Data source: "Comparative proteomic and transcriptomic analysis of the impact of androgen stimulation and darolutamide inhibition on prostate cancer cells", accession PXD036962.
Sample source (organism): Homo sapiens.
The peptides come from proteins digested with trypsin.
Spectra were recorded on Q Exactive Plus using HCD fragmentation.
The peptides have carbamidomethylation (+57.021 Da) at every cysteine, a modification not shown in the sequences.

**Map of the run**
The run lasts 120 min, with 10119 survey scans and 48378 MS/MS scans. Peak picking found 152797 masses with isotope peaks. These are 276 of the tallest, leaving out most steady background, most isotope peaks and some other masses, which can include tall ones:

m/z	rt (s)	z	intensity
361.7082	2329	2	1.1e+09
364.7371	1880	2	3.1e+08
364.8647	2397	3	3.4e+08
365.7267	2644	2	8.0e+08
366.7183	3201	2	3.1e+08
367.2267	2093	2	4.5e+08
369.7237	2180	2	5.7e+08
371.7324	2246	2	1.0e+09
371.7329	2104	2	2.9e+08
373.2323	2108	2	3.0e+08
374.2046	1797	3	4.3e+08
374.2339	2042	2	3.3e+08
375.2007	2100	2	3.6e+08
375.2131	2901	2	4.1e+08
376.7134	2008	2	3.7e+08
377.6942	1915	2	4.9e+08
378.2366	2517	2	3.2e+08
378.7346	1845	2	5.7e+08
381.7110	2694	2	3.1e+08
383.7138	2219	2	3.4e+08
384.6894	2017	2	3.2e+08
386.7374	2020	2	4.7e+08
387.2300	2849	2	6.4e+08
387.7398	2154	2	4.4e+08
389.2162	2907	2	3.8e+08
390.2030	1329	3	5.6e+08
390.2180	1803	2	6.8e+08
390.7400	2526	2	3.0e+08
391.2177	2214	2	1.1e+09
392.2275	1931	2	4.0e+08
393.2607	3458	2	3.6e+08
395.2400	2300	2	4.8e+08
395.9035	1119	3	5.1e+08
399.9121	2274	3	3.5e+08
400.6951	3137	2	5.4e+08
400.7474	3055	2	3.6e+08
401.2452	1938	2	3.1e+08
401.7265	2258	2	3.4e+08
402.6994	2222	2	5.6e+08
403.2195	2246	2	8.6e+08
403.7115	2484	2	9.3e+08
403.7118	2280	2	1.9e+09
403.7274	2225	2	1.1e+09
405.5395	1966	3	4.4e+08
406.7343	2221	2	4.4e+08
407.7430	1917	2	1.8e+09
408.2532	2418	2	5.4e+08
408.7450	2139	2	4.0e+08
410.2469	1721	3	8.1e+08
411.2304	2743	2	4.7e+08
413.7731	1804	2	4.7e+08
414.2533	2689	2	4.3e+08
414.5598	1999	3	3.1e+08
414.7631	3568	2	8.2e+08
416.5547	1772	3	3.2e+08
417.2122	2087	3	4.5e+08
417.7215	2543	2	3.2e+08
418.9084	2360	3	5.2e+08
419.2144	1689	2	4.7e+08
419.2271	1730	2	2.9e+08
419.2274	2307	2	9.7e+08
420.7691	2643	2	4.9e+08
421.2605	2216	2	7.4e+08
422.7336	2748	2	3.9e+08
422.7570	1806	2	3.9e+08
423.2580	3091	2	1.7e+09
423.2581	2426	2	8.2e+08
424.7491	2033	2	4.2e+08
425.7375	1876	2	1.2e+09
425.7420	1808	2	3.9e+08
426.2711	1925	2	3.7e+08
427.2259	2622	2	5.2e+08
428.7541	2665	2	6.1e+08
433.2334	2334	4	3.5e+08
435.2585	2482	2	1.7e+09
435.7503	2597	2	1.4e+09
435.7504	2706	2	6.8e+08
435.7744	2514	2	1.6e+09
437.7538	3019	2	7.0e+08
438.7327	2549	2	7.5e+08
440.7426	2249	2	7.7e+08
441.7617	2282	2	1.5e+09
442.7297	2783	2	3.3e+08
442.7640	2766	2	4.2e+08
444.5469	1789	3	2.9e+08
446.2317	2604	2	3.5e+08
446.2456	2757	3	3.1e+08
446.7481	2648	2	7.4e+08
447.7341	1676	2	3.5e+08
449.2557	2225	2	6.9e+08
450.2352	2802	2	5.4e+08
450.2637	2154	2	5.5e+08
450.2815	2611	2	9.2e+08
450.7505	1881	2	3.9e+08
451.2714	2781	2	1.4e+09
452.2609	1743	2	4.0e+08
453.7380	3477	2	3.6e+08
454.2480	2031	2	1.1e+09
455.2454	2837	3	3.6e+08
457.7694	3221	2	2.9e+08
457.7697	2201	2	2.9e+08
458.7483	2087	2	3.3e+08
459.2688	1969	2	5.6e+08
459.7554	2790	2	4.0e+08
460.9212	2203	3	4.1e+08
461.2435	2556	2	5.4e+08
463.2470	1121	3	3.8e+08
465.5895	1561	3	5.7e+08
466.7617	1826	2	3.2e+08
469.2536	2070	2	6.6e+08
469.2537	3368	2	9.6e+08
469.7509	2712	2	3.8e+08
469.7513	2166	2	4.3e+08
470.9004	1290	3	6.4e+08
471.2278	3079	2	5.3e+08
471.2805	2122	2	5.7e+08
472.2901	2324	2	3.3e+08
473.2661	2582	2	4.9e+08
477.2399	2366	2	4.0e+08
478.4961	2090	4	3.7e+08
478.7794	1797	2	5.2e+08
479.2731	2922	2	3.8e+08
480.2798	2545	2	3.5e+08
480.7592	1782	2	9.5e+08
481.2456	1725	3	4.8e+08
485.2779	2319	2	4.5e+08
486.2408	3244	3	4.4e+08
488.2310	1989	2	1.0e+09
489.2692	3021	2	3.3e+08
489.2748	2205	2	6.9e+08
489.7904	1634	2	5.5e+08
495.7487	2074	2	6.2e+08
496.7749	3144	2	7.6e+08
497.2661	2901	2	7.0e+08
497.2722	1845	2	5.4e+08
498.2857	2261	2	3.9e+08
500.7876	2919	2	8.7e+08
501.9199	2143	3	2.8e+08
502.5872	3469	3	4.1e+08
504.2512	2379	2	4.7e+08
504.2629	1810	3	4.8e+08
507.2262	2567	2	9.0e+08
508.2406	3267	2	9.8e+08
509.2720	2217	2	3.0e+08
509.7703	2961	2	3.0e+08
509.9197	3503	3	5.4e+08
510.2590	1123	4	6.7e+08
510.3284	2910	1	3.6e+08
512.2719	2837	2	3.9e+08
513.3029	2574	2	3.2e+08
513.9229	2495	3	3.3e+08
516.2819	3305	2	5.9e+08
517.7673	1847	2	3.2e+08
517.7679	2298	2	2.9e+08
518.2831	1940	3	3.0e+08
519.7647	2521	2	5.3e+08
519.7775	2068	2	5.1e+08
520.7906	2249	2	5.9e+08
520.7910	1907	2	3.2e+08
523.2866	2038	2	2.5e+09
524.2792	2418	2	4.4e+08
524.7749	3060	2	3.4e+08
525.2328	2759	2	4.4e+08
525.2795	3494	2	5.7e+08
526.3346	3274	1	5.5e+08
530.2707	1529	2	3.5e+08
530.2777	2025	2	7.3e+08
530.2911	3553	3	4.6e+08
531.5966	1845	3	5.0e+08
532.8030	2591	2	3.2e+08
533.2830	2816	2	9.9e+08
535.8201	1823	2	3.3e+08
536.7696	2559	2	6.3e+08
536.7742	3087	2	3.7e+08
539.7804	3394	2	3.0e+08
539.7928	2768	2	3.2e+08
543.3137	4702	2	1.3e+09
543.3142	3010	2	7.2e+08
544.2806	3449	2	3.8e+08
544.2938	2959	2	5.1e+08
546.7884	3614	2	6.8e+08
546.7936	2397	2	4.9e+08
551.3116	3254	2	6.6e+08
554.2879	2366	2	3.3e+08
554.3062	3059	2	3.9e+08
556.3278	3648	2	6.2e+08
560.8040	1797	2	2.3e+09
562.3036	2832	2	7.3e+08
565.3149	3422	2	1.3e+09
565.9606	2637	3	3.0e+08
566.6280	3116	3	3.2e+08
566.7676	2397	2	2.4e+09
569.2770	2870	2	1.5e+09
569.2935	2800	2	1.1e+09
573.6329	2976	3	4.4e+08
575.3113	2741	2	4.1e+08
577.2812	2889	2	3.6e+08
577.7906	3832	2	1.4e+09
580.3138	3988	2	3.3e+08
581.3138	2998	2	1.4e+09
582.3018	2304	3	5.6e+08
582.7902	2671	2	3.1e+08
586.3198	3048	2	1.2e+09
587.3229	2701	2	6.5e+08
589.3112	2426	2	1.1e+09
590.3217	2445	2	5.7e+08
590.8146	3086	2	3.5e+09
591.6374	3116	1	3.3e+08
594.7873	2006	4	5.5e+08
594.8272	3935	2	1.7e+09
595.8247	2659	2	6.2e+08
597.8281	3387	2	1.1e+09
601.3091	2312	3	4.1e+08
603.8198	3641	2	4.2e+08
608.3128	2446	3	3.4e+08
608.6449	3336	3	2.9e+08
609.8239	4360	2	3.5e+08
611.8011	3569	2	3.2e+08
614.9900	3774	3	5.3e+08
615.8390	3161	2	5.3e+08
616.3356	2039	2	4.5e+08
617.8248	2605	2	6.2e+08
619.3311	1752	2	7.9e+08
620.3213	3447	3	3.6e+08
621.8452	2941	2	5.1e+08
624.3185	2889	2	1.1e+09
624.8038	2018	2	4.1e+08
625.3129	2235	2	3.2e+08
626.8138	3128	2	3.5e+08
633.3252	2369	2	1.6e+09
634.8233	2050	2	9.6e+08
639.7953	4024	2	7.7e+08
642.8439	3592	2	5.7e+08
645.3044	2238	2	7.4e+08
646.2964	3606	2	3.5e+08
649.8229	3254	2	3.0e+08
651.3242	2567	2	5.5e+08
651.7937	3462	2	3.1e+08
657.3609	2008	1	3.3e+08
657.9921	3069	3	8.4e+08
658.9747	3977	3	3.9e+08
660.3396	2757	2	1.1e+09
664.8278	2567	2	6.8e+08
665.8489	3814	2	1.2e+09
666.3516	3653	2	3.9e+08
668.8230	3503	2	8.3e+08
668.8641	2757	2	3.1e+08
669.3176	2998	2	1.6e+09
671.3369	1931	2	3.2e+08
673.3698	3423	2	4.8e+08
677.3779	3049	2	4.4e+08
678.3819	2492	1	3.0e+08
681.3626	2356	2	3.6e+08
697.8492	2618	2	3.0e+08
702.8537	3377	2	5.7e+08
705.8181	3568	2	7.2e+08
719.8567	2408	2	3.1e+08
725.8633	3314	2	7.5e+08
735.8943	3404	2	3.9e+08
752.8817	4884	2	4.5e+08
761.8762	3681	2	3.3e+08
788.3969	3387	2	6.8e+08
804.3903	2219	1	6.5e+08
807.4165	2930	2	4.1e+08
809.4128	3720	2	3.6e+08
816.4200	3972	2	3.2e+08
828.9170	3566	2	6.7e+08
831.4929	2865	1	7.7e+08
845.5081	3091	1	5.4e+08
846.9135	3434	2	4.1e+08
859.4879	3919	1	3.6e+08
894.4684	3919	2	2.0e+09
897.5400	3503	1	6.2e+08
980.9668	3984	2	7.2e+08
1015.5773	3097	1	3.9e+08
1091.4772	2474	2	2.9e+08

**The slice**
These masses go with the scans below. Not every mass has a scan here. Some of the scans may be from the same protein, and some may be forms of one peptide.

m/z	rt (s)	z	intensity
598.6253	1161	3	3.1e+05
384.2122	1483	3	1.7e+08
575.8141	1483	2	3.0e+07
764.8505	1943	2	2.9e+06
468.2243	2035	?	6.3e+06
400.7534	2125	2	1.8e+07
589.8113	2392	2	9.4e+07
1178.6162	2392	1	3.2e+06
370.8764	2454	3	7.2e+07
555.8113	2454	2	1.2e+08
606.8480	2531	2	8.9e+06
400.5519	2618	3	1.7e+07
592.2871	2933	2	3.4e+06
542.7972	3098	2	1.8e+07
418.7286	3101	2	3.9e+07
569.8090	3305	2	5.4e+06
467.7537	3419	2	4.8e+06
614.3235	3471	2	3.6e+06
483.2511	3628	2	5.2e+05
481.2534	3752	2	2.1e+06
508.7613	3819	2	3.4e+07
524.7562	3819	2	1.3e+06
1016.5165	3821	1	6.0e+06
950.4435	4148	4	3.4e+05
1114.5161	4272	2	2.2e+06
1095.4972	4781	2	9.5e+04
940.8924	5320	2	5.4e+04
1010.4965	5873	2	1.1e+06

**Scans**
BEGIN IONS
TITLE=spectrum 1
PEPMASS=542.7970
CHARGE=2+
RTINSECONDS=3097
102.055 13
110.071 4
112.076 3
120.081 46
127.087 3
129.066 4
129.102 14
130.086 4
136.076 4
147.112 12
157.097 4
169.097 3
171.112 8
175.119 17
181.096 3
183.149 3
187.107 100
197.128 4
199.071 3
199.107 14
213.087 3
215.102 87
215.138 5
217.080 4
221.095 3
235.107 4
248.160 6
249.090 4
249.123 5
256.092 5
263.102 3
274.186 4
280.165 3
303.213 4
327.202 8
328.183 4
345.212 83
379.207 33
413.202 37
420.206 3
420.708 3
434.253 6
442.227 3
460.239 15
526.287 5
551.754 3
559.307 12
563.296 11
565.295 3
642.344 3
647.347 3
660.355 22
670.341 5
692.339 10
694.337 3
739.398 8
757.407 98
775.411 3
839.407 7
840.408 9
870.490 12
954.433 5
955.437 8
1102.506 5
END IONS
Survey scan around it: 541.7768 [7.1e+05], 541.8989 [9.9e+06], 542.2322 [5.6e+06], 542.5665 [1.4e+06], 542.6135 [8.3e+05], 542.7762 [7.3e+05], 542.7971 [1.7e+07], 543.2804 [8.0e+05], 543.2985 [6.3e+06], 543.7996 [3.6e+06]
Rank 1: DVLPTVDPTK
Estimated confidence: very high, 99%
Source protein: Protein FAM177A1 (FAM177A1, Q8N128)
Fragment matches: 129.102 = y1-H2O; 130.086 = y1-NH3; 147.112 = y1; 171.112 = int(PT-CO); 181.096 = int(PT-H2O); 187.107 = a2; 199.107 = int(PT); 213.087 = int(DP); 215.102 = b2; 248.160 = y2; 327.202 = y3-H2O; 328.183 = b3; 345.212 = y3; 379.207 = y7^2+; 413.202 = int(PTVD); 442.227 = y4-H2O; 460.239 = y4; 526.287 = b5; 559.307 = y5; 642.344 = y6-H2O; 660.355 = y6; 739.398 = y7-H2O; 757.407 = y7; 870.490 = y8
Looks chimeric with: M(+15.99)TGSEFDFEEMKR, charge 3, m/z 541.56; its peaks: 175.119 = y1; 249.090 = b2; 303.213 = y2; 434.253 = y3; 563.296 = y4; 692.339 = y5; 839.407 = y6; 954.433 = y7

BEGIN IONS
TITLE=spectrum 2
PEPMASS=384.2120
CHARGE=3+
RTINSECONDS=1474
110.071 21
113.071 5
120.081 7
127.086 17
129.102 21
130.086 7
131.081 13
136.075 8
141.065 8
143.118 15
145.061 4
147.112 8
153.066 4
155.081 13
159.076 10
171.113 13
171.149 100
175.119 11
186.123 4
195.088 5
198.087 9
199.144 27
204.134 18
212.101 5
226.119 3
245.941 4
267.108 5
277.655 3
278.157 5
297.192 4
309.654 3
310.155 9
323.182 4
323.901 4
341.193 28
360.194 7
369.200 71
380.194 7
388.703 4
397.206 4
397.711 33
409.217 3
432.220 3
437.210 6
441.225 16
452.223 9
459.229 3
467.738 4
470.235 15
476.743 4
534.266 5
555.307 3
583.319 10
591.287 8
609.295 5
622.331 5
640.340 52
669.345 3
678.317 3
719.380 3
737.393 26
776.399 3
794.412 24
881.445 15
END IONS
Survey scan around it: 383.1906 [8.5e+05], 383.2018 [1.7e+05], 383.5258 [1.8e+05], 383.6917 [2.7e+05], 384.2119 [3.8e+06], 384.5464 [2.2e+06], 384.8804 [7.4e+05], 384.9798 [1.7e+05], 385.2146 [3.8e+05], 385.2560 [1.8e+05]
Rank 1: VVASGPGLEHGK
Estimated confidence: very high, 99%
Source protein: Filamin-B (FLNB, O75369)
Fragment matches: 110.071 = immonium H; 127.086 = int(GP-CO); 129.102 = y1-H2O; 130.086 = y1-NH3; 131.081 = int(AS-CO); 141.065 = int(AS-H2O); 143.118 = int(VA-CO); 145.061 = int(SG); 147.112 = y1; 155.081 = int(GP); 159.076 = int(AS); 171.113 = int(VA); 171.149 = a2; 186.123 = y2-H2O; 195.088 = int(HG); 199.144 = b2; 204.134 = y2; 212.101 = int(GPG); 267.108 = int(EH); 323.182 = y3-H2O; 341.193 = y3; 360.194 = y7-H2O^2+; 369.200 = y7^2+; 380.194 = int(LEH); 388.703 = y8-H2O^2+; 397.206 = int(PGLE); 397.711 = y8^2+; 432.220 = y9-H2O^2+; 441.225 = y9^2+; 452.223 = y4-H2O; 467.738 = y10-H2O^2+; 470.235 = y4; 476.743 = y10^2+; 534.266 = int(PGLEH); 583.319 = y5; 591.287 = int(PGLEHG); 622.331 = y6-H2O; 640.340 = y6; 719.380 = y7-H2O; 737.393 = y7; 776.399 = y8-H2O; 794.412 = y8; 881.445 = y9

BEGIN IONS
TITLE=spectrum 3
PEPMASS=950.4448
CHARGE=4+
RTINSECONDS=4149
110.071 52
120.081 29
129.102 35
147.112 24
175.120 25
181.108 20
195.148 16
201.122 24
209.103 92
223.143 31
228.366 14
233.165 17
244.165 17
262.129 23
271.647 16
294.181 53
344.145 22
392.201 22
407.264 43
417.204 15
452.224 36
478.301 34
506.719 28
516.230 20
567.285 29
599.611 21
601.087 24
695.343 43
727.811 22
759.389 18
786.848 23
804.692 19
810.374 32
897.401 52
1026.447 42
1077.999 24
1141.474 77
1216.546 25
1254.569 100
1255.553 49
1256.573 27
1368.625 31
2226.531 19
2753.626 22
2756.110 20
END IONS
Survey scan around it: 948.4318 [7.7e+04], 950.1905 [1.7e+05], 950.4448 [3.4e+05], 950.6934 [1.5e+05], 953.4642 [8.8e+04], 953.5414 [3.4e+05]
Rank 1: HAATAPPHSCPPDDTKLIEDEFIIDESDQSFASR via the M+2 peak
Estimated confidence: high, 90%
Source protein: Centromere protein C (CENPC, Q03188)
Fragment matches: 110.071 = immonium H; 120.081 = immonium F; 175.120 = y1; 181.108 = a2; 209.103 = b2; 262.129 = b3-H2O; 392.201 = b8^2+; 452.224 = b5; 506.719 = b10-H2O^2+; 567.285 = y5; 599.611 = b17^3+; 695.343 = y6; 727.811 = b14^2+; 810.374 = y7; 897.401 = y8; 1026.447 = y9; 1141.474 = y10; 1254.569 = y11

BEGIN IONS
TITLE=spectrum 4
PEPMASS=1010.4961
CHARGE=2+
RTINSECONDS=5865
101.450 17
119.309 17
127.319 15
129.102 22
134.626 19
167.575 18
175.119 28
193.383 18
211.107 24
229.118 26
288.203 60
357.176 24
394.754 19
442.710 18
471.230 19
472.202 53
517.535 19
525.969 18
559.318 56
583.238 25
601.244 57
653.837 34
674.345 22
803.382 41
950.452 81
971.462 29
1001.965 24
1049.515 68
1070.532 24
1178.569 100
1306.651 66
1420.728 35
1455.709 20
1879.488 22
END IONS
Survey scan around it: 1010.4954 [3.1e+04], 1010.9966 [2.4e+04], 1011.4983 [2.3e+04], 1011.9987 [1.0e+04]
Rank 1: (+27.99)-VTQDELKEVFEDAAEIR
Estimated confidence: high, 90%
Source protein: Nucleolin (NCL, P19338)
Fragment matches: 175.119 = y1; 211.107 = b2-H2O; 229.118 = b2; 288.203 = y2; 357.176 = b3; 472.202 = b4; 559.318 = y5; 583.238 = b5-H2O; 601.244 = b5; 653.837 = y11^2+; 674.345 = y6; 803.382 = y7; 950.452 = y8; 971.462 = b8; 1001.965 = parent-NH3^2+; 1049.515 = y9; 1070.532 = b9; 1178.569 = y10; 1306.651 = y11

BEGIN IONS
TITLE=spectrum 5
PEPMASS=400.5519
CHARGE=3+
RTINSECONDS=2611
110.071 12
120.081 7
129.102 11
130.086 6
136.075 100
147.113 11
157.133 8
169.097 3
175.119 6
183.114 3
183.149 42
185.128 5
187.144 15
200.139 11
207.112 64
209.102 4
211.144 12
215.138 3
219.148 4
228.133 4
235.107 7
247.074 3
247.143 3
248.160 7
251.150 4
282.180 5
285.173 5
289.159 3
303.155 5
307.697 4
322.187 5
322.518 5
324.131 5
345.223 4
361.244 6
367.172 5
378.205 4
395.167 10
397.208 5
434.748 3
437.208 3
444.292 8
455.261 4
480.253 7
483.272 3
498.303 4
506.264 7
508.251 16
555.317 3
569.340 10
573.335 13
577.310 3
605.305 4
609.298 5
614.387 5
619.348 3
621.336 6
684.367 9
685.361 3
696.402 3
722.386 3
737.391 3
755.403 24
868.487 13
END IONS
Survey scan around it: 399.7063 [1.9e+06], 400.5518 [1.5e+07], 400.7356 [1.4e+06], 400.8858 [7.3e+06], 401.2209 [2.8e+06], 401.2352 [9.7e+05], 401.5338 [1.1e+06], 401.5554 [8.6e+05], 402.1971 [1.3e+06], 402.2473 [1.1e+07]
Rank 1: AYPLADAHLTK
Estimated confidence: very high, 99%
Source protein: NHP2-like protein 1 (SNU13, P55769)
Fragment matches: 110.071 = immonium H; 129.102 = y1-H2O; 130.086 = y1-NH3; 136.075 = immonium Y; 147.113 = y1; 157.133 = int(LA-CO); 183.149 = int(PL-CO); 185.128 = int(LA); 187.144 = int(LT-CO); 207.112 = a2; 209.102 = int(AH); 211.144 = int(PL); 215.138 = int(LT); 235.107 = b2; 248.160 = y2; 251.150 = int(HL); 282.180 = int(PLA); 285.173 = y5^2+; 322.187 = int(AHL); 322.518 = y9^3+; 324.131 = int(DAH); 361.244 = y3; 378.205 = y7^2+; 395.167 = int(ADAH); 397.208 = int(PLAD); 434.748 = y8^2+; 483.272 = y9^2+; 498.303 = y4; 569.340 = y5; 605.305 = int(PLADAH); 684.367 = y6; 737.391 = y7-H2O; 755.403 = y7; 868.487 = y8

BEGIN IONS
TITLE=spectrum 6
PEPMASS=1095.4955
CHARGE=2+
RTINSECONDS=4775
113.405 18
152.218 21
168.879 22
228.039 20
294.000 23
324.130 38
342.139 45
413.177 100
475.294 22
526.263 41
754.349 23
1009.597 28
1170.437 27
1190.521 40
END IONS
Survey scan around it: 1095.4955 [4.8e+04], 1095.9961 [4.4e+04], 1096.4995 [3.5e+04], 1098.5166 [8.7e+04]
Rank 1: (+27.99)-NAQAIEDMVGYAQETQHEK
Estimated confidence: low, 40%
Lower-ranked matches: none of these (low, 60%)
Source protein: 26S proteasome non-ATPase regulatory subunit 1 (PSMD1, Q99460), if the peptide is right
Fragment matches: 324.130 = b3-H2O; 342.139 = b3; 413.177 = b4; 526.263 = b5; 754.349 = y6-NH3; 1190.521 = y10

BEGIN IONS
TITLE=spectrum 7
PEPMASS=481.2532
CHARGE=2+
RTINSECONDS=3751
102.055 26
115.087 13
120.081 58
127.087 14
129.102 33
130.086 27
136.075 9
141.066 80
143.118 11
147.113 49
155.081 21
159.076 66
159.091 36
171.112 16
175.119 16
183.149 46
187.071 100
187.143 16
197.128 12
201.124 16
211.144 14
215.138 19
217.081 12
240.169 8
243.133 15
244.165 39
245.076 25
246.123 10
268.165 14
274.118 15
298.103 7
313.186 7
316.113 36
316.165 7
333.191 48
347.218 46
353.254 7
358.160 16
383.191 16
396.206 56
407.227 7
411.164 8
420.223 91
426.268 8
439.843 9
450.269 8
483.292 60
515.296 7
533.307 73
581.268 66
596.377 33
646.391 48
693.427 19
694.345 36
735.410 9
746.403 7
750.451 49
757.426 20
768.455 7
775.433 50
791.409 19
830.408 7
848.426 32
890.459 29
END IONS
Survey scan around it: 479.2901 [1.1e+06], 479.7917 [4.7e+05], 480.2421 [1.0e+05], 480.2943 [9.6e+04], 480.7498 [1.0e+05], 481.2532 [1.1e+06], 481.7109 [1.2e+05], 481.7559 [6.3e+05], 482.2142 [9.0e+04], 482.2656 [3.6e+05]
Rank 1: ADELLSWK
Estimated confidence: very high, 99%
Source protein: Reticulophagy regulator 1 (RETREG1, Q9H6L5)
Fragment matches: 102.055 = immonium E; 129.102 = y1-H2O; 130.086 = y1-NH3; 147.113 = y1; 159.076 = a2; 159.091 = immonium W; 187.071 = b2; 298.103 = b3-H2O; 316.113 = b3; 316.165 = y2-NH3; 333.191 = y2; 358.160 = int(DEL); 420.223 = y3; 515.296 = y4-H2O; 533.307 = y4; 646.391 = y5; 757.426 = y6-H2O; 775.433 = y6; 890.459 = y7

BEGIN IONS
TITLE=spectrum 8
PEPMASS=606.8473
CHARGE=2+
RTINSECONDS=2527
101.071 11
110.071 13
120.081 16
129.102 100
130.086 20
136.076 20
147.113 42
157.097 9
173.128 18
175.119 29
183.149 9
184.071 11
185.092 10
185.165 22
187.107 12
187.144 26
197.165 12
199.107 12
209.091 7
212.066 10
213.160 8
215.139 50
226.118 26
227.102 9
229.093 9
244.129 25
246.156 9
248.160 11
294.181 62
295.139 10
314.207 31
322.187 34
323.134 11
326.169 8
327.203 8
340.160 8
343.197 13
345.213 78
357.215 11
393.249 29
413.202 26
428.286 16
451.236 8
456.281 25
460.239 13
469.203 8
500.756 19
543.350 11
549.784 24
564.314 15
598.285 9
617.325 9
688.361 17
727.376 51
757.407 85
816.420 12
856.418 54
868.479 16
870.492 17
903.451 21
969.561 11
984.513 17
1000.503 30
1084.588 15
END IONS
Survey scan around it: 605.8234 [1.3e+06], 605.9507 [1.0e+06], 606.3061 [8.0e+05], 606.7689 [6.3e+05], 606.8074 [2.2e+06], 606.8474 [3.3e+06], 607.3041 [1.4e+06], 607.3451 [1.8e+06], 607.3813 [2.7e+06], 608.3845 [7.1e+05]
Relative to scan 1, this peptide measures about 128.10 Da heavier. The peaks in common include scan 1's y1, y2, y3, y4, y7 and y8. Shifted by that mass: scan 1's b2 to 343.197 (b3 here), b3 to 456.281 (b4 here).
Rank 1: KDVLPTVDPTK
Estimated confidence: very high, 99%
Source protein: Protein FAM177A1 (FAM177A1, Q8N128)
Fragment matches: 129.102 = y1-H2O; 130.086 = y1-NH3; 147.113 = y1; 226.118 = b2-H2O; 227.102 = b2-NH3; 244.129 = b2; 248.160 = y2; 326.169 = b3-NH3; 327.203 = y3-H2O; 343.197 = b3; 345.213 = y3; 413.202 = int(PTVD); 428.286 = a4; 456.281 = b4; 460.239 = y4; 757.407 = y7; 868.479 = b8; 870.492 = y8; 969.561 = y9; 1084.588 = y10

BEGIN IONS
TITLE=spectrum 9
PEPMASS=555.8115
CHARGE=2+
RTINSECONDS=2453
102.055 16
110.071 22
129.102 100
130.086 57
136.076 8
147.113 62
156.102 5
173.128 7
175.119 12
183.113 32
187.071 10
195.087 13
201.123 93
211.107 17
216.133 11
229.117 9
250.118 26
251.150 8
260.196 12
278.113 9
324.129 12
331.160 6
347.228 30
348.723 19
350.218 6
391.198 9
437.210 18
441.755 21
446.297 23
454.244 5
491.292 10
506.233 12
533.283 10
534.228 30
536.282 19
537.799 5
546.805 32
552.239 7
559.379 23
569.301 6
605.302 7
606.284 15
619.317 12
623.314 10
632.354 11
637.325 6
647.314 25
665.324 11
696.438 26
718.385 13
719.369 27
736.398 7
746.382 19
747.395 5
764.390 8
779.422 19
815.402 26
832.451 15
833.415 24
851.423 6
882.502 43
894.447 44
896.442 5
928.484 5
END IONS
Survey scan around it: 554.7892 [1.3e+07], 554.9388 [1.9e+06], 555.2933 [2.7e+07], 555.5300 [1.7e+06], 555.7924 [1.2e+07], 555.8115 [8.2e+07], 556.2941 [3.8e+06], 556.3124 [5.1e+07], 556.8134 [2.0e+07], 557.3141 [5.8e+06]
Rank 1: EVGEHLVSIK
Estimated confidence: very high, 99%
Source protein: Filamin-B (FLNB, O75369)
Fragment matches: 102.055 = a1; 110.071 = immonium H; 129.102 = y1-H2O; 130.086 = y1-NH3; 147.113 = y1; 187.071 = int(GE); 201.123 = a2; 211.107 = b2-H2O; 229.117 = b2; 251.150 = int(HL); 260.196 = y2; 324.129 = int(GEH); 347.228 = y3; 348.723 = y6^2+; 350.218 = int(HLV); 437.210 = int(GEHL); 441.755 = y8^2+; 446.297 = y4; 491.292 = y9^2+; 534.228 = b5-H2O; 546.805 = parent-H2O^2+; 552.239 = b5; 559.379 = y5; 637.325 = a6; 647.314 = b6-H2O; 665.324 = b6; 696.438 = y6; 736.398 = a7; 746.382 = b7-H2O; 764.390 = b7; 833.415 = b8-H2O; 851.423 = b8; 882.502 = y8

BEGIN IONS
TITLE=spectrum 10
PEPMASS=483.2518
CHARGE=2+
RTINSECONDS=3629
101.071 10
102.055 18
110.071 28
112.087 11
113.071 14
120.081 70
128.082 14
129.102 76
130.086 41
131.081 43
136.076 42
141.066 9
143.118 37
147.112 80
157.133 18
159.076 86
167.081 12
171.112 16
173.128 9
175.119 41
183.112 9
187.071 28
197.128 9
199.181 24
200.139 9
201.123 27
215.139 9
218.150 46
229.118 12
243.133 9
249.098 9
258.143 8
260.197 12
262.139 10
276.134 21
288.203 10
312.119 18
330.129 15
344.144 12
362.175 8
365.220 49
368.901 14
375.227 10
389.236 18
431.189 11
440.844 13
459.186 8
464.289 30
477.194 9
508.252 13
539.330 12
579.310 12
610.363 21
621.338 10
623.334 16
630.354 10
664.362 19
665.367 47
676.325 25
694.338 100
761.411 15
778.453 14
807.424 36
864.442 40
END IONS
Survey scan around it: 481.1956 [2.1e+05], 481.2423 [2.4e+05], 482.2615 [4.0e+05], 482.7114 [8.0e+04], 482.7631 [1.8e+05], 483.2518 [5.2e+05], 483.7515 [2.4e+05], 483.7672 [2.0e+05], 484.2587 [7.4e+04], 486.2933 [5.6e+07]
Rank 1: TGIS(+27.99)DVFAK
Estimated confidence: high, 90%
Source protein: Nucleolin (NCL, P19338)
Fragment matches: 120.081 = immonium F; 129.102 = y1-H2O; 130.086 = y1-NH3; 131.081 = a2; 141.066 = b2-H2O; 143.118 = int(GI-CO); 147.112 = y1; 159.076 = b2; 171.112 = int(GI); 200.139 = y2-H2O; 201.123 = y2-NH3; 218.150 = y2; 229.118 = int(IS(+27.99)); 312.119 = int(S(+27.99)DV-H2O); 330.129 = int(S(+27.99)DV); 344.144 = int(IS(+27.99)D); 365.220 = y3; 464.289 = y4; 477.194 = int(S(+27.99)DVF); 579.310 = y5; 676.325 = y6-H2O; 694.338 = y6; 807.424 = y7; 864.442 = y8

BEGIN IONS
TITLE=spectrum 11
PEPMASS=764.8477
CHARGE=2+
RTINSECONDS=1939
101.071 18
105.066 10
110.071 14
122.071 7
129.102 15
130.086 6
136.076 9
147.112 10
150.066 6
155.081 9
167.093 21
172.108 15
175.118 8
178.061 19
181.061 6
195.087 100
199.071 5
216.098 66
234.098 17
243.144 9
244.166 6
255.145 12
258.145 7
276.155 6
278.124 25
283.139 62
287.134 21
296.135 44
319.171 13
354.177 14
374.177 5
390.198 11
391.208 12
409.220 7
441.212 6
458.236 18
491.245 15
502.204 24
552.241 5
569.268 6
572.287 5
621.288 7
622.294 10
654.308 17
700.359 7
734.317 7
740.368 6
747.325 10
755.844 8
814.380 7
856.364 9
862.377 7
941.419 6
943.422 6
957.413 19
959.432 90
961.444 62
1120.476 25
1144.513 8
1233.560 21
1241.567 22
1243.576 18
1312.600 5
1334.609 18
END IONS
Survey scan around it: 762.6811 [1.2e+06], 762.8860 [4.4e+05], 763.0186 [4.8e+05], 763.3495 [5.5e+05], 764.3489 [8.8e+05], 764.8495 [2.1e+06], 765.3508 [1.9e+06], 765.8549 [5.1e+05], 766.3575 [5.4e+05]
Rank 1: GHTLYTSDYTNEK
Estimated confidence: very high, 99%
Source protein: Rho GTPase-activating protein 12 (ARHGAP12, Q8IWW6)
Fragment matches: 110.071 = immonium H; 129.102 = y1-H2O; 130.086 = y1-NH3; 136.076 = immonium Y; 147.112 = y1; 167.093 = a2; 195.087 = b2; 258.145 = y2-H2O; 276.155 = y2; 278.124 = b3-H2O; 296.135 = b3; 390.198 = y3; 391.208 = b4-H2O; 409.220 = b4; 491.245 = y4; 572.287 = b5; 654.308 = y5; 755.844 = parent-H2O^2+; 856.364 = y7; 957.413 = y8; 1120.476 = y9; 1233.560 = y10; 1334.609 = y11

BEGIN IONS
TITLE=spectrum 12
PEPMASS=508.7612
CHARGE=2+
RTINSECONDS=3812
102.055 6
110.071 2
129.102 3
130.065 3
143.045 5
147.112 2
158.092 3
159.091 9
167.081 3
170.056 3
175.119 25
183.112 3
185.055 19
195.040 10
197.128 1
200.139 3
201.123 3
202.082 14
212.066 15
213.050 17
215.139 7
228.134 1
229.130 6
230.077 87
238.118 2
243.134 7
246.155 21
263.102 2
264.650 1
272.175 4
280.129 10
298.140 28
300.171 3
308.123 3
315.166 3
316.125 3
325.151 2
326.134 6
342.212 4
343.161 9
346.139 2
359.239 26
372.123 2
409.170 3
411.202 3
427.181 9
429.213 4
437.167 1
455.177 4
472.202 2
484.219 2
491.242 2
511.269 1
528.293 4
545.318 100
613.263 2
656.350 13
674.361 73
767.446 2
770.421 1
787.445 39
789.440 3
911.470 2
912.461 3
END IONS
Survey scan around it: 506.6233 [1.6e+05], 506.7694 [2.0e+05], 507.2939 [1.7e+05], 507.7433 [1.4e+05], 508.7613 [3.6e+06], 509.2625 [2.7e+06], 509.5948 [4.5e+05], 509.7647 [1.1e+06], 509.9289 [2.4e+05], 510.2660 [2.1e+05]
Rank 1: DNLEWLAR
Estimated confidence: very high, 99%
Source protein: 26S proteasome non-ATPase regulatory subunit 1 (PSMD1, Q99460)
Fragment matches: 102.055 = immonium E; 158.092 = y1-NH3; 159.091 = immonium W; 175.119 = y1; 200.139 = int(NL-CO); 202.082 = a2; 212.066 = b2-H2O; 213.050 = b2-NH3; 215.139 = int(LE-CO); 228.134 = int(NL); 229.130 = y2-NH3; 230.077 = b2; 243.134 = int(LE); 246.155 = y2; 264.650 = y4-NH3^2+; 272.175 = int(WL-CO); 300.171 = int(WL); 315.166 = a3; 325.151 = b3-H2O; 326.134 = b3-NH3; 342.212 = y3-NH3; 343.161 = b3; 359.239 = y3; 411.202 = int(LEW-H2O); 429.213 = int(LEW); 455.177 = b4-NH3; 472.202 = b4; 528.293 = y4-NH3; 545.318 = y4; 656.350 = y5-H2O; 674.361 = y5; 770.421 = y6-NH3; 787.445 = y6

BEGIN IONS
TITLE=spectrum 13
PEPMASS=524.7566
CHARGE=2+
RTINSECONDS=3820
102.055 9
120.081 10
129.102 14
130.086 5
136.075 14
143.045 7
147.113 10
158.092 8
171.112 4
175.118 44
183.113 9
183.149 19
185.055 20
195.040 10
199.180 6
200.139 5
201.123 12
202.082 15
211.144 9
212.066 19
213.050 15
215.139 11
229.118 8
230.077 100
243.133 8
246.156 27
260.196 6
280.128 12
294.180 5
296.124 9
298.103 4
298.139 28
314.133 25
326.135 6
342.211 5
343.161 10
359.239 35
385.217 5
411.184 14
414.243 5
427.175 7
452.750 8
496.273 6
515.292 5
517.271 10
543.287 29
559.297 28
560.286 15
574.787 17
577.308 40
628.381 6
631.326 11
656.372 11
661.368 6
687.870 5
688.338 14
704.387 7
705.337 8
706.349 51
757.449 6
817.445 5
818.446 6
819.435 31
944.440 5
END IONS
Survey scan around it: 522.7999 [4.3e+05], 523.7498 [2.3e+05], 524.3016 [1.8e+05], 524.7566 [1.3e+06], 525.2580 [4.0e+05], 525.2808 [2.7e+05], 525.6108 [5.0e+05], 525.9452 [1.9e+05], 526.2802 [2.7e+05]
Against scan 12, this peptide measures about 31.99 Da heavier. Recurring here: that scan's b2, b3, y1, y2 and y3. Shifted by that mass: scan 12's y4 to 577.308, y5 to 706.349, y6 to 819.435.
Rank 1: DNLEW(+31.99)LAR
Estimated confidence: high, 90%
Source protein: 26S proteasome non-ATPase regulatory subunit 1 (PSMD1, Q99460)
Fragment matches: 102.055 = immonium E; 158.092 = y1-NH3; 175.118 = y1; 202.082 = a2; 212.066 = b2-H2O; 213.050 = b2-NH3; 215.139 = int(LE-CO); 230.077 = b2; 243.133 = int(LE); 246.156 = y2; 326.135 = b3-NH3; 342.211 = y3-NH3; 343.161 = b3; 359.239 = y3; 559.297 = y4-H2O; 560.286 = y4-NH3; 577.308 = y4; 688.338 = y5-H2O; 706.349 = y5; 819.435 = y6

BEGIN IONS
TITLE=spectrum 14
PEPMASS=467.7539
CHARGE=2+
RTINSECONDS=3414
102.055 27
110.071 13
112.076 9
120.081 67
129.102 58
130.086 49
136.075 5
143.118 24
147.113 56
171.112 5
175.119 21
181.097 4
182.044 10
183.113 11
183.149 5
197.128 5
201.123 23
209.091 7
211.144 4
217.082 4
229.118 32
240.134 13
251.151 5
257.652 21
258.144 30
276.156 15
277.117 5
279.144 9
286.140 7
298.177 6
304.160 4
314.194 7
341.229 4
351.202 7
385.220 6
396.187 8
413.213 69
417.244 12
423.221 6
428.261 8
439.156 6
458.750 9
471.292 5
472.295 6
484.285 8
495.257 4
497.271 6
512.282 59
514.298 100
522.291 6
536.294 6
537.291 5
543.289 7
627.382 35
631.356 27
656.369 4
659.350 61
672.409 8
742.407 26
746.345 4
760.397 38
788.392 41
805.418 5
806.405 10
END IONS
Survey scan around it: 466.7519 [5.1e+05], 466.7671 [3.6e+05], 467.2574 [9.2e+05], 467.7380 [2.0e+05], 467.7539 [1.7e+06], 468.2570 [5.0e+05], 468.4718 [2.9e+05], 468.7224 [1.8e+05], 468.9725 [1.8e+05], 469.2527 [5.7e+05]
Rank 1: (+27.99)-RLDVFEK
Estimated confidence: high, 85%
Lower-ranked matches: none of these (very low, 15%)
Source protein: 26S proteasome non-ATPase regulatory subunit 1 (PSMD1, Q99460)
Fragment matches: 102.055 = immonium E; 120.081 = immonium F; 129.102 = y1-H2O; 130.086 = y1-NH3; 147.113 = y1; 201.123 = int(LD-CO); 229.118 = int(LD); 258.144 = y2-H2O; 276.156 = y2; 277.117 = int(FE); 385.220 = a3; 396.187 = b3-NH3; 413.213 = b3; 423.221 = y3; 458.750 = parent-H2O^2+; 484.285 = a4; 495.257 = b4-NH3; 512.282 = b4; 522.291 = y4; 631.356 = a5; 659.350 = b5; 760.397 = a6; 788.392 = b6

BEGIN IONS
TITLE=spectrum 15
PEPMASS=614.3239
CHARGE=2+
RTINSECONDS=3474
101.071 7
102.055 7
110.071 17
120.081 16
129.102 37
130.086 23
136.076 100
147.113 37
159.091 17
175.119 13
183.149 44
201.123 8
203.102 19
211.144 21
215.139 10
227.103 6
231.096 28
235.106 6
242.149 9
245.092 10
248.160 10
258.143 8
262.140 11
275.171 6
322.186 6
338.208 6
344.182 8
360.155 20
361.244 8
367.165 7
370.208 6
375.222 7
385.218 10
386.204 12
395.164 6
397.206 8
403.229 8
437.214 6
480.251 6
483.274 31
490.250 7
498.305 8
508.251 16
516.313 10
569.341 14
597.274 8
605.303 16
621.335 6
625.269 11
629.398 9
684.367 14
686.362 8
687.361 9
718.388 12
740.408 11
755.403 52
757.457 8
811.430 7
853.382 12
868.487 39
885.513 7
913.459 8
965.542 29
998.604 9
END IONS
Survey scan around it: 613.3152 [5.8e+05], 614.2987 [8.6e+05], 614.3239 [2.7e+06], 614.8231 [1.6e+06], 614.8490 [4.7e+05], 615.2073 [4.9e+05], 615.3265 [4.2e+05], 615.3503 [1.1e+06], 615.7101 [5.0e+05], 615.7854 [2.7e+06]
Against scan 5, this peptide measures about 28.00 Da heavier. Recurring here: scan 5's y2, y3, y4, y5, y6, y7, y8 and y9^2+.
Rank 1: (+27.99)-AYPLADAHLTK
Estimated confidence: high, 90%
Source protein: NHP2-like protein 1 (SNU13, P55769)
Fragment matches: 110.071 = immonium H; 129.102 = y1-H2O; 130.086 = y1-NH3; 136.076 = immonium Y; 147.113 = y1; 183.149 = int(PL-CO); 211.144 = int(PL); 215.139 = int(LT); 235.106 = a2; 245.092 = b2-H2O; 248.160 = y2; 322.186 = int(AHL); 360.155 = b3; 361.244 = y3; 395.164 = int(ADAH); 397.206 = int(PLAD); 437.214 = int(DAHL); 483.274 = y9^2+; 498.305 = y4; 569.341 = y5; 605.303 = int(PLADAH); 684.367 = y6; 755.403 = y7; 868.487 = y8; 965.542 = y9

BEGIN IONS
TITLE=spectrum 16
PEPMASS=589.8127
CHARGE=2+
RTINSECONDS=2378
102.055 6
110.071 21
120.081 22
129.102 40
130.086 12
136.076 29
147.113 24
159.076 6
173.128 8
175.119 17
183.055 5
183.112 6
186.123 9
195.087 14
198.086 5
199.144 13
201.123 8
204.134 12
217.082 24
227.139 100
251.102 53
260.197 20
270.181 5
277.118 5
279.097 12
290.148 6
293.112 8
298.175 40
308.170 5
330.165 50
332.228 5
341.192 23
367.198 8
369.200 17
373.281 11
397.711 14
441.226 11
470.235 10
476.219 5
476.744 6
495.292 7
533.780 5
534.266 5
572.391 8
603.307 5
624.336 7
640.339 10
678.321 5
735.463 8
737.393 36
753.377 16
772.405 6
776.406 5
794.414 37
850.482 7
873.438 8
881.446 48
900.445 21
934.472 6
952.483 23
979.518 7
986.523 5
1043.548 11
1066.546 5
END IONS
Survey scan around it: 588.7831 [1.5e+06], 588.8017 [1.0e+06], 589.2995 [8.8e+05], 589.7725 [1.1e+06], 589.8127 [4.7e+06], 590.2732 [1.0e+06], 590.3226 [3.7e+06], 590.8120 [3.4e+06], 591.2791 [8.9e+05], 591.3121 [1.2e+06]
Against scan 2, the neutral mass is about 28.00 Da heavier. The peaks in common include that scan's y6, y7, y7^2+, y8, y8^2+, y9, y9^2+ and y10^2+. Shifted by that mass: that scan's b2 to 227.139.
Rank 1: (+27.99)-VVASGPGLEHGK
Estimated confidence: high, 85%
Lower-ranked matches: none of these (very low, 15%)
Source protein: Filamin-B (FLNB, O75369)
Fragment matches: 102.055 = immonium E; 110.071 = immonium H; 129.102 = y1-H2O; 130.086 = y1-NH3; 147.113 = y1; 159.076 = int(AS); 186.123 = y2-H2O; 195.087 = int(HG); 199.144 = a2; 204.134 = y2; 227.139 = b2; 270.181 = a3; 298.175 = b3; 341.192 = y3; 367.198 = b4-H2O; 369.200 = y7^2+; 397.711 = y8^2+; 441.226 = y9^2+; 470.235 = y4; 476.744 = y10^2+; 534.266 = int(PGLEH); 640.339 = y6; 737.393 = y7; 776.406 = y8-H2O; 794.414 = y8; 881.446 = y9; 934.472 = y10-H2O; 952.483 = y10

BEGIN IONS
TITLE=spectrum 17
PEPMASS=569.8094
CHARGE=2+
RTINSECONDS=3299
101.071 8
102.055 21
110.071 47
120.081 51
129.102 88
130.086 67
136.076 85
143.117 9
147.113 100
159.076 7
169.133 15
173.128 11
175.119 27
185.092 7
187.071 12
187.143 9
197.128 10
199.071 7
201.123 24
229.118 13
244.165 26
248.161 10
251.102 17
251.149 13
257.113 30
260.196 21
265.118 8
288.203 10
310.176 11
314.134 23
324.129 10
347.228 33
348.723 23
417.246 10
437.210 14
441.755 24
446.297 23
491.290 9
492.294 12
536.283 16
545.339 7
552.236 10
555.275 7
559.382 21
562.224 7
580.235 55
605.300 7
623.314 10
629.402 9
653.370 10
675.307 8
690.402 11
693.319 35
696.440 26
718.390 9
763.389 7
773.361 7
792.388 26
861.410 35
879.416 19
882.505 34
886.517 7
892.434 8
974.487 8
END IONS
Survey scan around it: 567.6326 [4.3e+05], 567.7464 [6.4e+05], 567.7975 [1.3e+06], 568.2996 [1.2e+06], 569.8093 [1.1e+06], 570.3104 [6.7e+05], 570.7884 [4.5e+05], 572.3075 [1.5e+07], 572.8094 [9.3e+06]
Against scan 9, this peptide measures about 28.00 Da heavier. The peaks in common include scan 9's y3, y4, y5, y6, y6^2+, y8, y8^2+ and y9^2+. Moved by the same mass: that scan's b2 to 257.113, b5 to 580.235, b6 to 693.319, b7 to 792.388, b8 to 879.416.
Rank 1: (+27.99)-EVGEHLVSIK
Estimated confidence: high, 90%
Source protein: Filamin-B (FLNB, O75369)
Fragment matches: 102.055 = immonium E; 110.071 = immonium H; 129.102 = y1-H2O; 130.086 = y1-NH3; 147.113 = y1; 159.076 = int(GE-CO); 173.128 = int(SI-CO); 187.071 = int(GE); 201.123 = int(SI); 229.118 = a2; 251.149 = int(HL); 257.113 = b2; 260.196 = y2; 314.134 = b3; 324.129 = int(GEH); 347.228 = y3; 348.723 = y6^2+; 437.210 = int(GEHL); 441.755 = y8^2+; 446.297 = y4; 491.290 = y9^2+; 559.382 = y5; 562.224 = b5-H2O; 580.235 = b5; 675.307 = b6-H2O; 693.319 = b6; 696.440 = y6; 792.388 = b7; 861.410 = b8-H2O; 879.416 = b8; 882.505 = y8; 974.487 = b9-H2O

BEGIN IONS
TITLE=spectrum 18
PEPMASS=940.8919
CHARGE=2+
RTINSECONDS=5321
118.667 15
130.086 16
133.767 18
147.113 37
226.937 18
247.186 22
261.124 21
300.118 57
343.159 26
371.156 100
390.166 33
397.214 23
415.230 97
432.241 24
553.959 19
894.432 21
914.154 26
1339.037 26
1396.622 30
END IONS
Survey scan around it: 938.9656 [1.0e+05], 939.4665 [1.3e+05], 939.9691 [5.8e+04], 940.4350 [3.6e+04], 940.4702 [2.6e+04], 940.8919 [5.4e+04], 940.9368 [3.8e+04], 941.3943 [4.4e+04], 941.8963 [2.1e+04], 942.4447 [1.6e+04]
Rank 1: not identified

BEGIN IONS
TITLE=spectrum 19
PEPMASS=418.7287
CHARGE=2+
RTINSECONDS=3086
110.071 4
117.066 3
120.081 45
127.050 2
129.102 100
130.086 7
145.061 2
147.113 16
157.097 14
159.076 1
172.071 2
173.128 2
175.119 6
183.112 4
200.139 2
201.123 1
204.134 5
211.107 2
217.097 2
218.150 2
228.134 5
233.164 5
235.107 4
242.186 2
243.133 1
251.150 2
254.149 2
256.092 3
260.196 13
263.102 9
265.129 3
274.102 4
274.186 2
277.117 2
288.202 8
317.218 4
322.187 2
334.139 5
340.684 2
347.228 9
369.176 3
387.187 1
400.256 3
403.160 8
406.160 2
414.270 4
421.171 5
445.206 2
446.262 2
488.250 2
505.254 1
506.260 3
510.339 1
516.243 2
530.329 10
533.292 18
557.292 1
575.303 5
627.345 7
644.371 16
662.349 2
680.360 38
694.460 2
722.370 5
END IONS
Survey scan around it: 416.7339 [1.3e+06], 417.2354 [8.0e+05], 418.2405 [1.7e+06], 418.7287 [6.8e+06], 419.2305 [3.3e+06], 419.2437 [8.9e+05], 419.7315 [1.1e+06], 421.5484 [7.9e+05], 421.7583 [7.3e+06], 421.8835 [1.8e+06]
Rank 1: GVFDASLK
Estimated confidence: moderate, 80%
Lower-ranked matches: none of these (very low, 20%)
Source protein: Transmembrane protein 245 (TMEM245, Q9H330), if the peptide is right
Fragment matches: 120.081 = immonium F; 129.102 = a2; 130.086 = y1-NH3; 147.113 = y1; 157.097 = b2; 159.076 = int(AS); 201.123 = y4-NH3^2+; 235.107 = int(FD-CO); 242.186 = y2-H2O; 256.092 = int(DAS-H2O); 260.196 = y2; 263.102 = int(FD); 274.102 = int(DAS); 334.139 = int(FDA); 340.684 = y6^2+; 347.228 = y3; 387.187 = int(DASL); 400.256 = y4-H2O; 421.171 = int(FDAS); 533.292 = y5; 662.349 = y6-H2O; 680.360 = y6
Looks chimeric with: LFEELGK, charge 2, m/z 418.23; its peaks: 204.134 = y2; 317.218 = y3; 446.262 = y4; 575.303 = y5; 722.370 = y6

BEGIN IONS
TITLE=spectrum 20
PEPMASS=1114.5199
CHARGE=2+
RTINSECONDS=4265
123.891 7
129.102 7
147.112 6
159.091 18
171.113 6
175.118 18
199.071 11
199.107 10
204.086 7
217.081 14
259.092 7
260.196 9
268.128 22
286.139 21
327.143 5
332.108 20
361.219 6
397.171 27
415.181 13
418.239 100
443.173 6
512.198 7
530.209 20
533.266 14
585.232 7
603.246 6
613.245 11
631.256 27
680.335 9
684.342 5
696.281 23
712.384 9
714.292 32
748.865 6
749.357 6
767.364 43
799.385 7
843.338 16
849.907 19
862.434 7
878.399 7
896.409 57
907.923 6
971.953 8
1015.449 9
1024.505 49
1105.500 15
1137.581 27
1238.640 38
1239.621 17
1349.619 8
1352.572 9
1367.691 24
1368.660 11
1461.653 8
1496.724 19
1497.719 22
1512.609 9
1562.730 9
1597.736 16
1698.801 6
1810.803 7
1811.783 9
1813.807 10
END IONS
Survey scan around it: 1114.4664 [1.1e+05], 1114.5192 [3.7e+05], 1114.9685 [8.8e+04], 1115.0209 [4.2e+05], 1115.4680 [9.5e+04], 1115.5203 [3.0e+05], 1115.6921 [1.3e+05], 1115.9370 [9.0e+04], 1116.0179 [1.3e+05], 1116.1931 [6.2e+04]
Rank 1: (+27.99)-GLSEDTTEETLKESFDGSVR
Estimated confidence: high, 85%
Lower-ranked matches: none of these (very low, 15%)
Source protein: Nucleolin (NCL, P19338)
Fragment matches: 171.113 = a2; 175.118 = y1; 199.071 = int(SE-H2O); 199.107 = b2; 217.081 = int(SE); 259.092 = int(EE); 268.128 = b3-H2O; 286.139 = b3; 332.108 = int(SED); 361.219 = y3; 397.171 = b4-H2O; 415.181 = b4; 418.239 = y4; 512.198 = b5-H2O; 530.209 = b5; 533.266 = y5; 613.245 = b6-H2O; 631.256 = b6; 680.335 = y6; 684.342 = y12^2+; 714.292 = b7-H2O; 748.865 = y13^2+; 749.357 = y7-H2O; 767.364 = y7; 799.385 = y14^2+; 843.338 = b8-H2O; 849.907 = y15^2+; 878.399 = y8-H2O; 896.409 = y8; 971.953 = y17^2+; 1015.449 = y18^2+; 1024.505 = y9; 1105.500 = parent-H2O^2+; 1137.581 = y10; 1238.640 = y11; 1367.691 = y12; 1461.653 = b13; 1496.724 = y13; 1497.719 = y13 isotope; 1698.801 = y15; 1810.803 = b16

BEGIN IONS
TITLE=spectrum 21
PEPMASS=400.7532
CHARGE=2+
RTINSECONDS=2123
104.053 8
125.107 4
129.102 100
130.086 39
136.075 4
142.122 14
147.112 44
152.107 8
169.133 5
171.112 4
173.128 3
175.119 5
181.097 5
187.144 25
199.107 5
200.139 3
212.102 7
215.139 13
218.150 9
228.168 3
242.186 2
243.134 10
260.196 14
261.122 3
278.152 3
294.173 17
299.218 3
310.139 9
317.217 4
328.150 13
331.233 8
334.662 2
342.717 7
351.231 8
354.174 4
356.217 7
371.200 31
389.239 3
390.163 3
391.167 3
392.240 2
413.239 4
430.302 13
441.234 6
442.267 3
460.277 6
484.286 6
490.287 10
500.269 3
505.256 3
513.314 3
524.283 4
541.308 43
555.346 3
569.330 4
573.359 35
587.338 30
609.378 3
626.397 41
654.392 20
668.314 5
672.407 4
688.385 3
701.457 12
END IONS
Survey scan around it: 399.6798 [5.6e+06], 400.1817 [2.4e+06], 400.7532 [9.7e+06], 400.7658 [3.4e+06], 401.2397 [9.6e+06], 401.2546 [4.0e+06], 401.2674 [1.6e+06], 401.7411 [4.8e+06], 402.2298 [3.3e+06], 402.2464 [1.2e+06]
Rank 1: RVDIGLK
Estimated confidence: very high, 98%
Source protein: TBC1 domain family member 9B (TBC1D9B, Q66K14)
Fragment matches: 129.102 = y1-H2O; 130.086 = y1-NH3; 147.112 = y1; 242.186 = y2-H2O; 260.196 = y2; 317.217 = y3; 354.174 = b3-NH3; 371.200 = b3; 392.240 = parent-NH3^2+; 430.302 = y4; 484.286 = b4; 513.314 = a5; 524.283 = b5-NH3; 541.308 = b5; 626.397 = a6; 654.392 = b6

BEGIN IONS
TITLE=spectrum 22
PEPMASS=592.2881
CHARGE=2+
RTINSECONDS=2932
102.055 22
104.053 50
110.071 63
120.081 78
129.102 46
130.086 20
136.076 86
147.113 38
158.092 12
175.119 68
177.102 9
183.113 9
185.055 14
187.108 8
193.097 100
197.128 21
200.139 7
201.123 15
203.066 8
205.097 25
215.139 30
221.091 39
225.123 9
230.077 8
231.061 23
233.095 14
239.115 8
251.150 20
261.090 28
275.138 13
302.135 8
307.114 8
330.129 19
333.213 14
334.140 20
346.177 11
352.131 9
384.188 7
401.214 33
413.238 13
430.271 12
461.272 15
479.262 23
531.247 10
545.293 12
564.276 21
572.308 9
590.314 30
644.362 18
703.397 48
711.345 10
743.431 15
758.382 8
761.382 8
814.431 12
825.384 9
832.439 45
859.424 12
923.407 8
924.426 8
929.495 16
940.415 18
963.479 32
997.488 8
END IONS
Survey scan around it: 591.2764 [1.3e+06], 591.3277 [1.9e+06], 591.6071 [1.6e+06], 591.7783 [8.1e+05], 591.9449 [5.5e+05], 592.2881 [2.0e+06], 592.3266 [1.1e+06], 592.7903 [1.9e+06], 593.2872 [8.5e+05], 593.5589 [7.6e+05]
Rank 1: GYMEIEQSVK
Estimated confidence: very high, 99%
Source protein: Keratinocyte-associated transmembrane protein 2 (KCT2, Q8NC54) (or a close relative)
Fragment matches: 102.055 = immonium E; 104.053 = immonium M; 129.102 = y1-H2O; 130.086 = y1-NH3; 136.076 = immonium Y; 147.113 = y1; 193.097 = a2; 221.091 = b2; 333.213 = y3; 352.131 = b3; 461.272 = y4; 572.308 = y5-H2O; 590.314 = y5; 703.397 = y6; 814.431 = y7-H2O; 832.439 = y7; 963.479 = y8

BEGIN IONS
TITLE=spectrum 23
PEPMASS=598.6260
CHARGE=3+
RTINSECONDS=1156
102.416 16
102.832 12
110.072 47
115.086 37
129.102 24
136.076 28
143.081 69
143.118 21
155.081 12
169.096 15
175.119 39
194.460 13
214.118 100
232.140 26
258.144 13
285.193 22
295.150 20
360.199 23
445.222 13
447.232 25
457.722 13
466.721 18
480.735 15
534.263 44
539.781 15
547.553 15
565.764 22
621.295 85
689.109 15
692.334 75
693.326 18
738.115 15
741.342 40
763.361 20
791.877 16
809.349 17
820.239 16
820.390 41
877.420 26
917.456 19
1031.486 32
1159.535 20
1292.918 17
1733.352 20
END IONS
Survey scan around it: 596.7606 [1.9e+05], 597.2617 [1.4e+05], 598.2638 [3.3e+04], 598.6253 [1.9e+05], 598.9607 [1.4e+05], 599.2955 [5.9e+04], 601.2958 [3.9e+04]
Rank 1: AAAVGAGHGAGGPGAASSSGGAR
Estimated confidence: very high, 99%
Source protein: Solute carrier family 35 member E1 (SLC35E1, Q96K37)
Fragment matches: 110.072 = immonium H; 115.086 = a2; 143.081 = b2; 155.081 = int(GP); 175.119 = y1; 214.118 = b3; 360.199 = y4; 447.232 = y5; 534.263 = y6; 621.295 = y7; 692.334 = b9; 741.342 = y19^2+; 763.361 = y9; 820.390 = b11; 877.420 = b12; 917.456 = y11; 1031.486 = b14; 1159.535 = y15

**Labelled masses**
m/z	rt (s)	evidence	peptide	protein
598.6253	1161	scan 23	AAAVGAGHGAGGPGAASSSGGAR	SLC35E1
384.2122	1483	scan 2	VVASGPGLEHGK	FLNB
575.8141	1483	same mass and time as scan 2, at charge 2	VVASGPGLEHGK	FLNB
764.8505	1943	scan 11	GHTLYTSDYTNEK	ARHGAP12
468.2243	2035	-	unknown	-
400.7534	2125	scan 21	RVDIGLK	TBC1D9B
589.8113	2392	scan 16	(+27.99)-VVASGPGLEHGK	FLNB
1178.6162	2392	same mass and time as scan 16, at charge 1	(+27.99)-VVASGPGLEHGK	FLNB
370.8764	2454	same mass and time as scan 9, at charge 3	EVGEHLVSIK	FLNB
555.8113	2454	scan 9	EVGEHLVSIK	FLNB
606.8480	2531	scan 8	KDVLPTVDPTK	FAM177A1
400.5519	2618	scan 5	AYPLADAHLTK	SNU13
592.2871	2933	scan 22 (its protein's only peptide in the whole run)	GYMEIEQSVK	KCT2 (or a close relative) (rests on one peptide)
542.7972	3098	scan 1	DVLPTVDPTK	FAM177A1
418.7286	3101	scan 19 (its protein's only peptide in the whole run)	GVFDASLK (uncertain)	TMEM245, if the peptide is right (rests on one peptide)
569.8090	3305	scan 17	(+27.99)-EVGEHLVSIK	FLNB
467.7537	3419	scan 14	(+27.99)-RLDVFEK	PSMD1
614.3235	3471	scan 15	(+27.99)-AYPLADAHLTK	SNU13
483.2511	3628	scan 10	TGIS(+27.99)DVFAK	NCL
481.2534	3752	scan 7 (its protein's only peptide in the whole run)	ADELLSWK	RETREG1 (rests on one peptide)
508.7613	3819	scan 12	DNLEWLAR	PSMD1
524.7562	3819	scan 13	DNLEW(+31.99)LAR	PSMD1
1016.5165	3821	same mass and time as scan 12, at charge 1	DNLEWLAR	PSMD1
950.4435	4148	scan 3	HAATAPPHSCPPDDTKLIEDEFIIDESDQSFASR via the M+2 peak	CENPC
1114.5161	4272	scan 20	(+27.99)-GLSEDTTEETLKESFDGSVR	NCL
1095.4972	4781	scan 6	(+27.99)-NAQAIEDMVGYAQETQHEK (only a guess)	PSMD1, if the peptide is right
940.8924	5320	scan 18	unknown	-
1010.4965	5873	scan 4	(+27.99)-VTQDELKEVFEDAAEIR	NCL

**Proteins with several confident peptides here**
- Scans 1 and 8: 2 peptides of Protein FAM177A1 (FAM177A1, Q8N128). These scans cover residues 82-92 of its 213 residues.
- Scans 2, 9, 16 and 17: 2 peptides of Filamin-B (FLNB, O75369). These scans cover residues 1136-1147 and 1970-1979 of its 2602 residues.
- Scans 4, 10 and 20: 3 peptides of Nucleolin (NCL, P19338). These scans cover residues 325-333, 404-420 and 578-597 of its 710 residues.
- Scans 12, 13 and 14: 2 peptides of 26S proteasome non-ATPase regulatory subunit 1 (PSMD1, Q99460). These scans cover residues 159-165 and 388-395 of its 953 residues. Scan 6 may belong here too.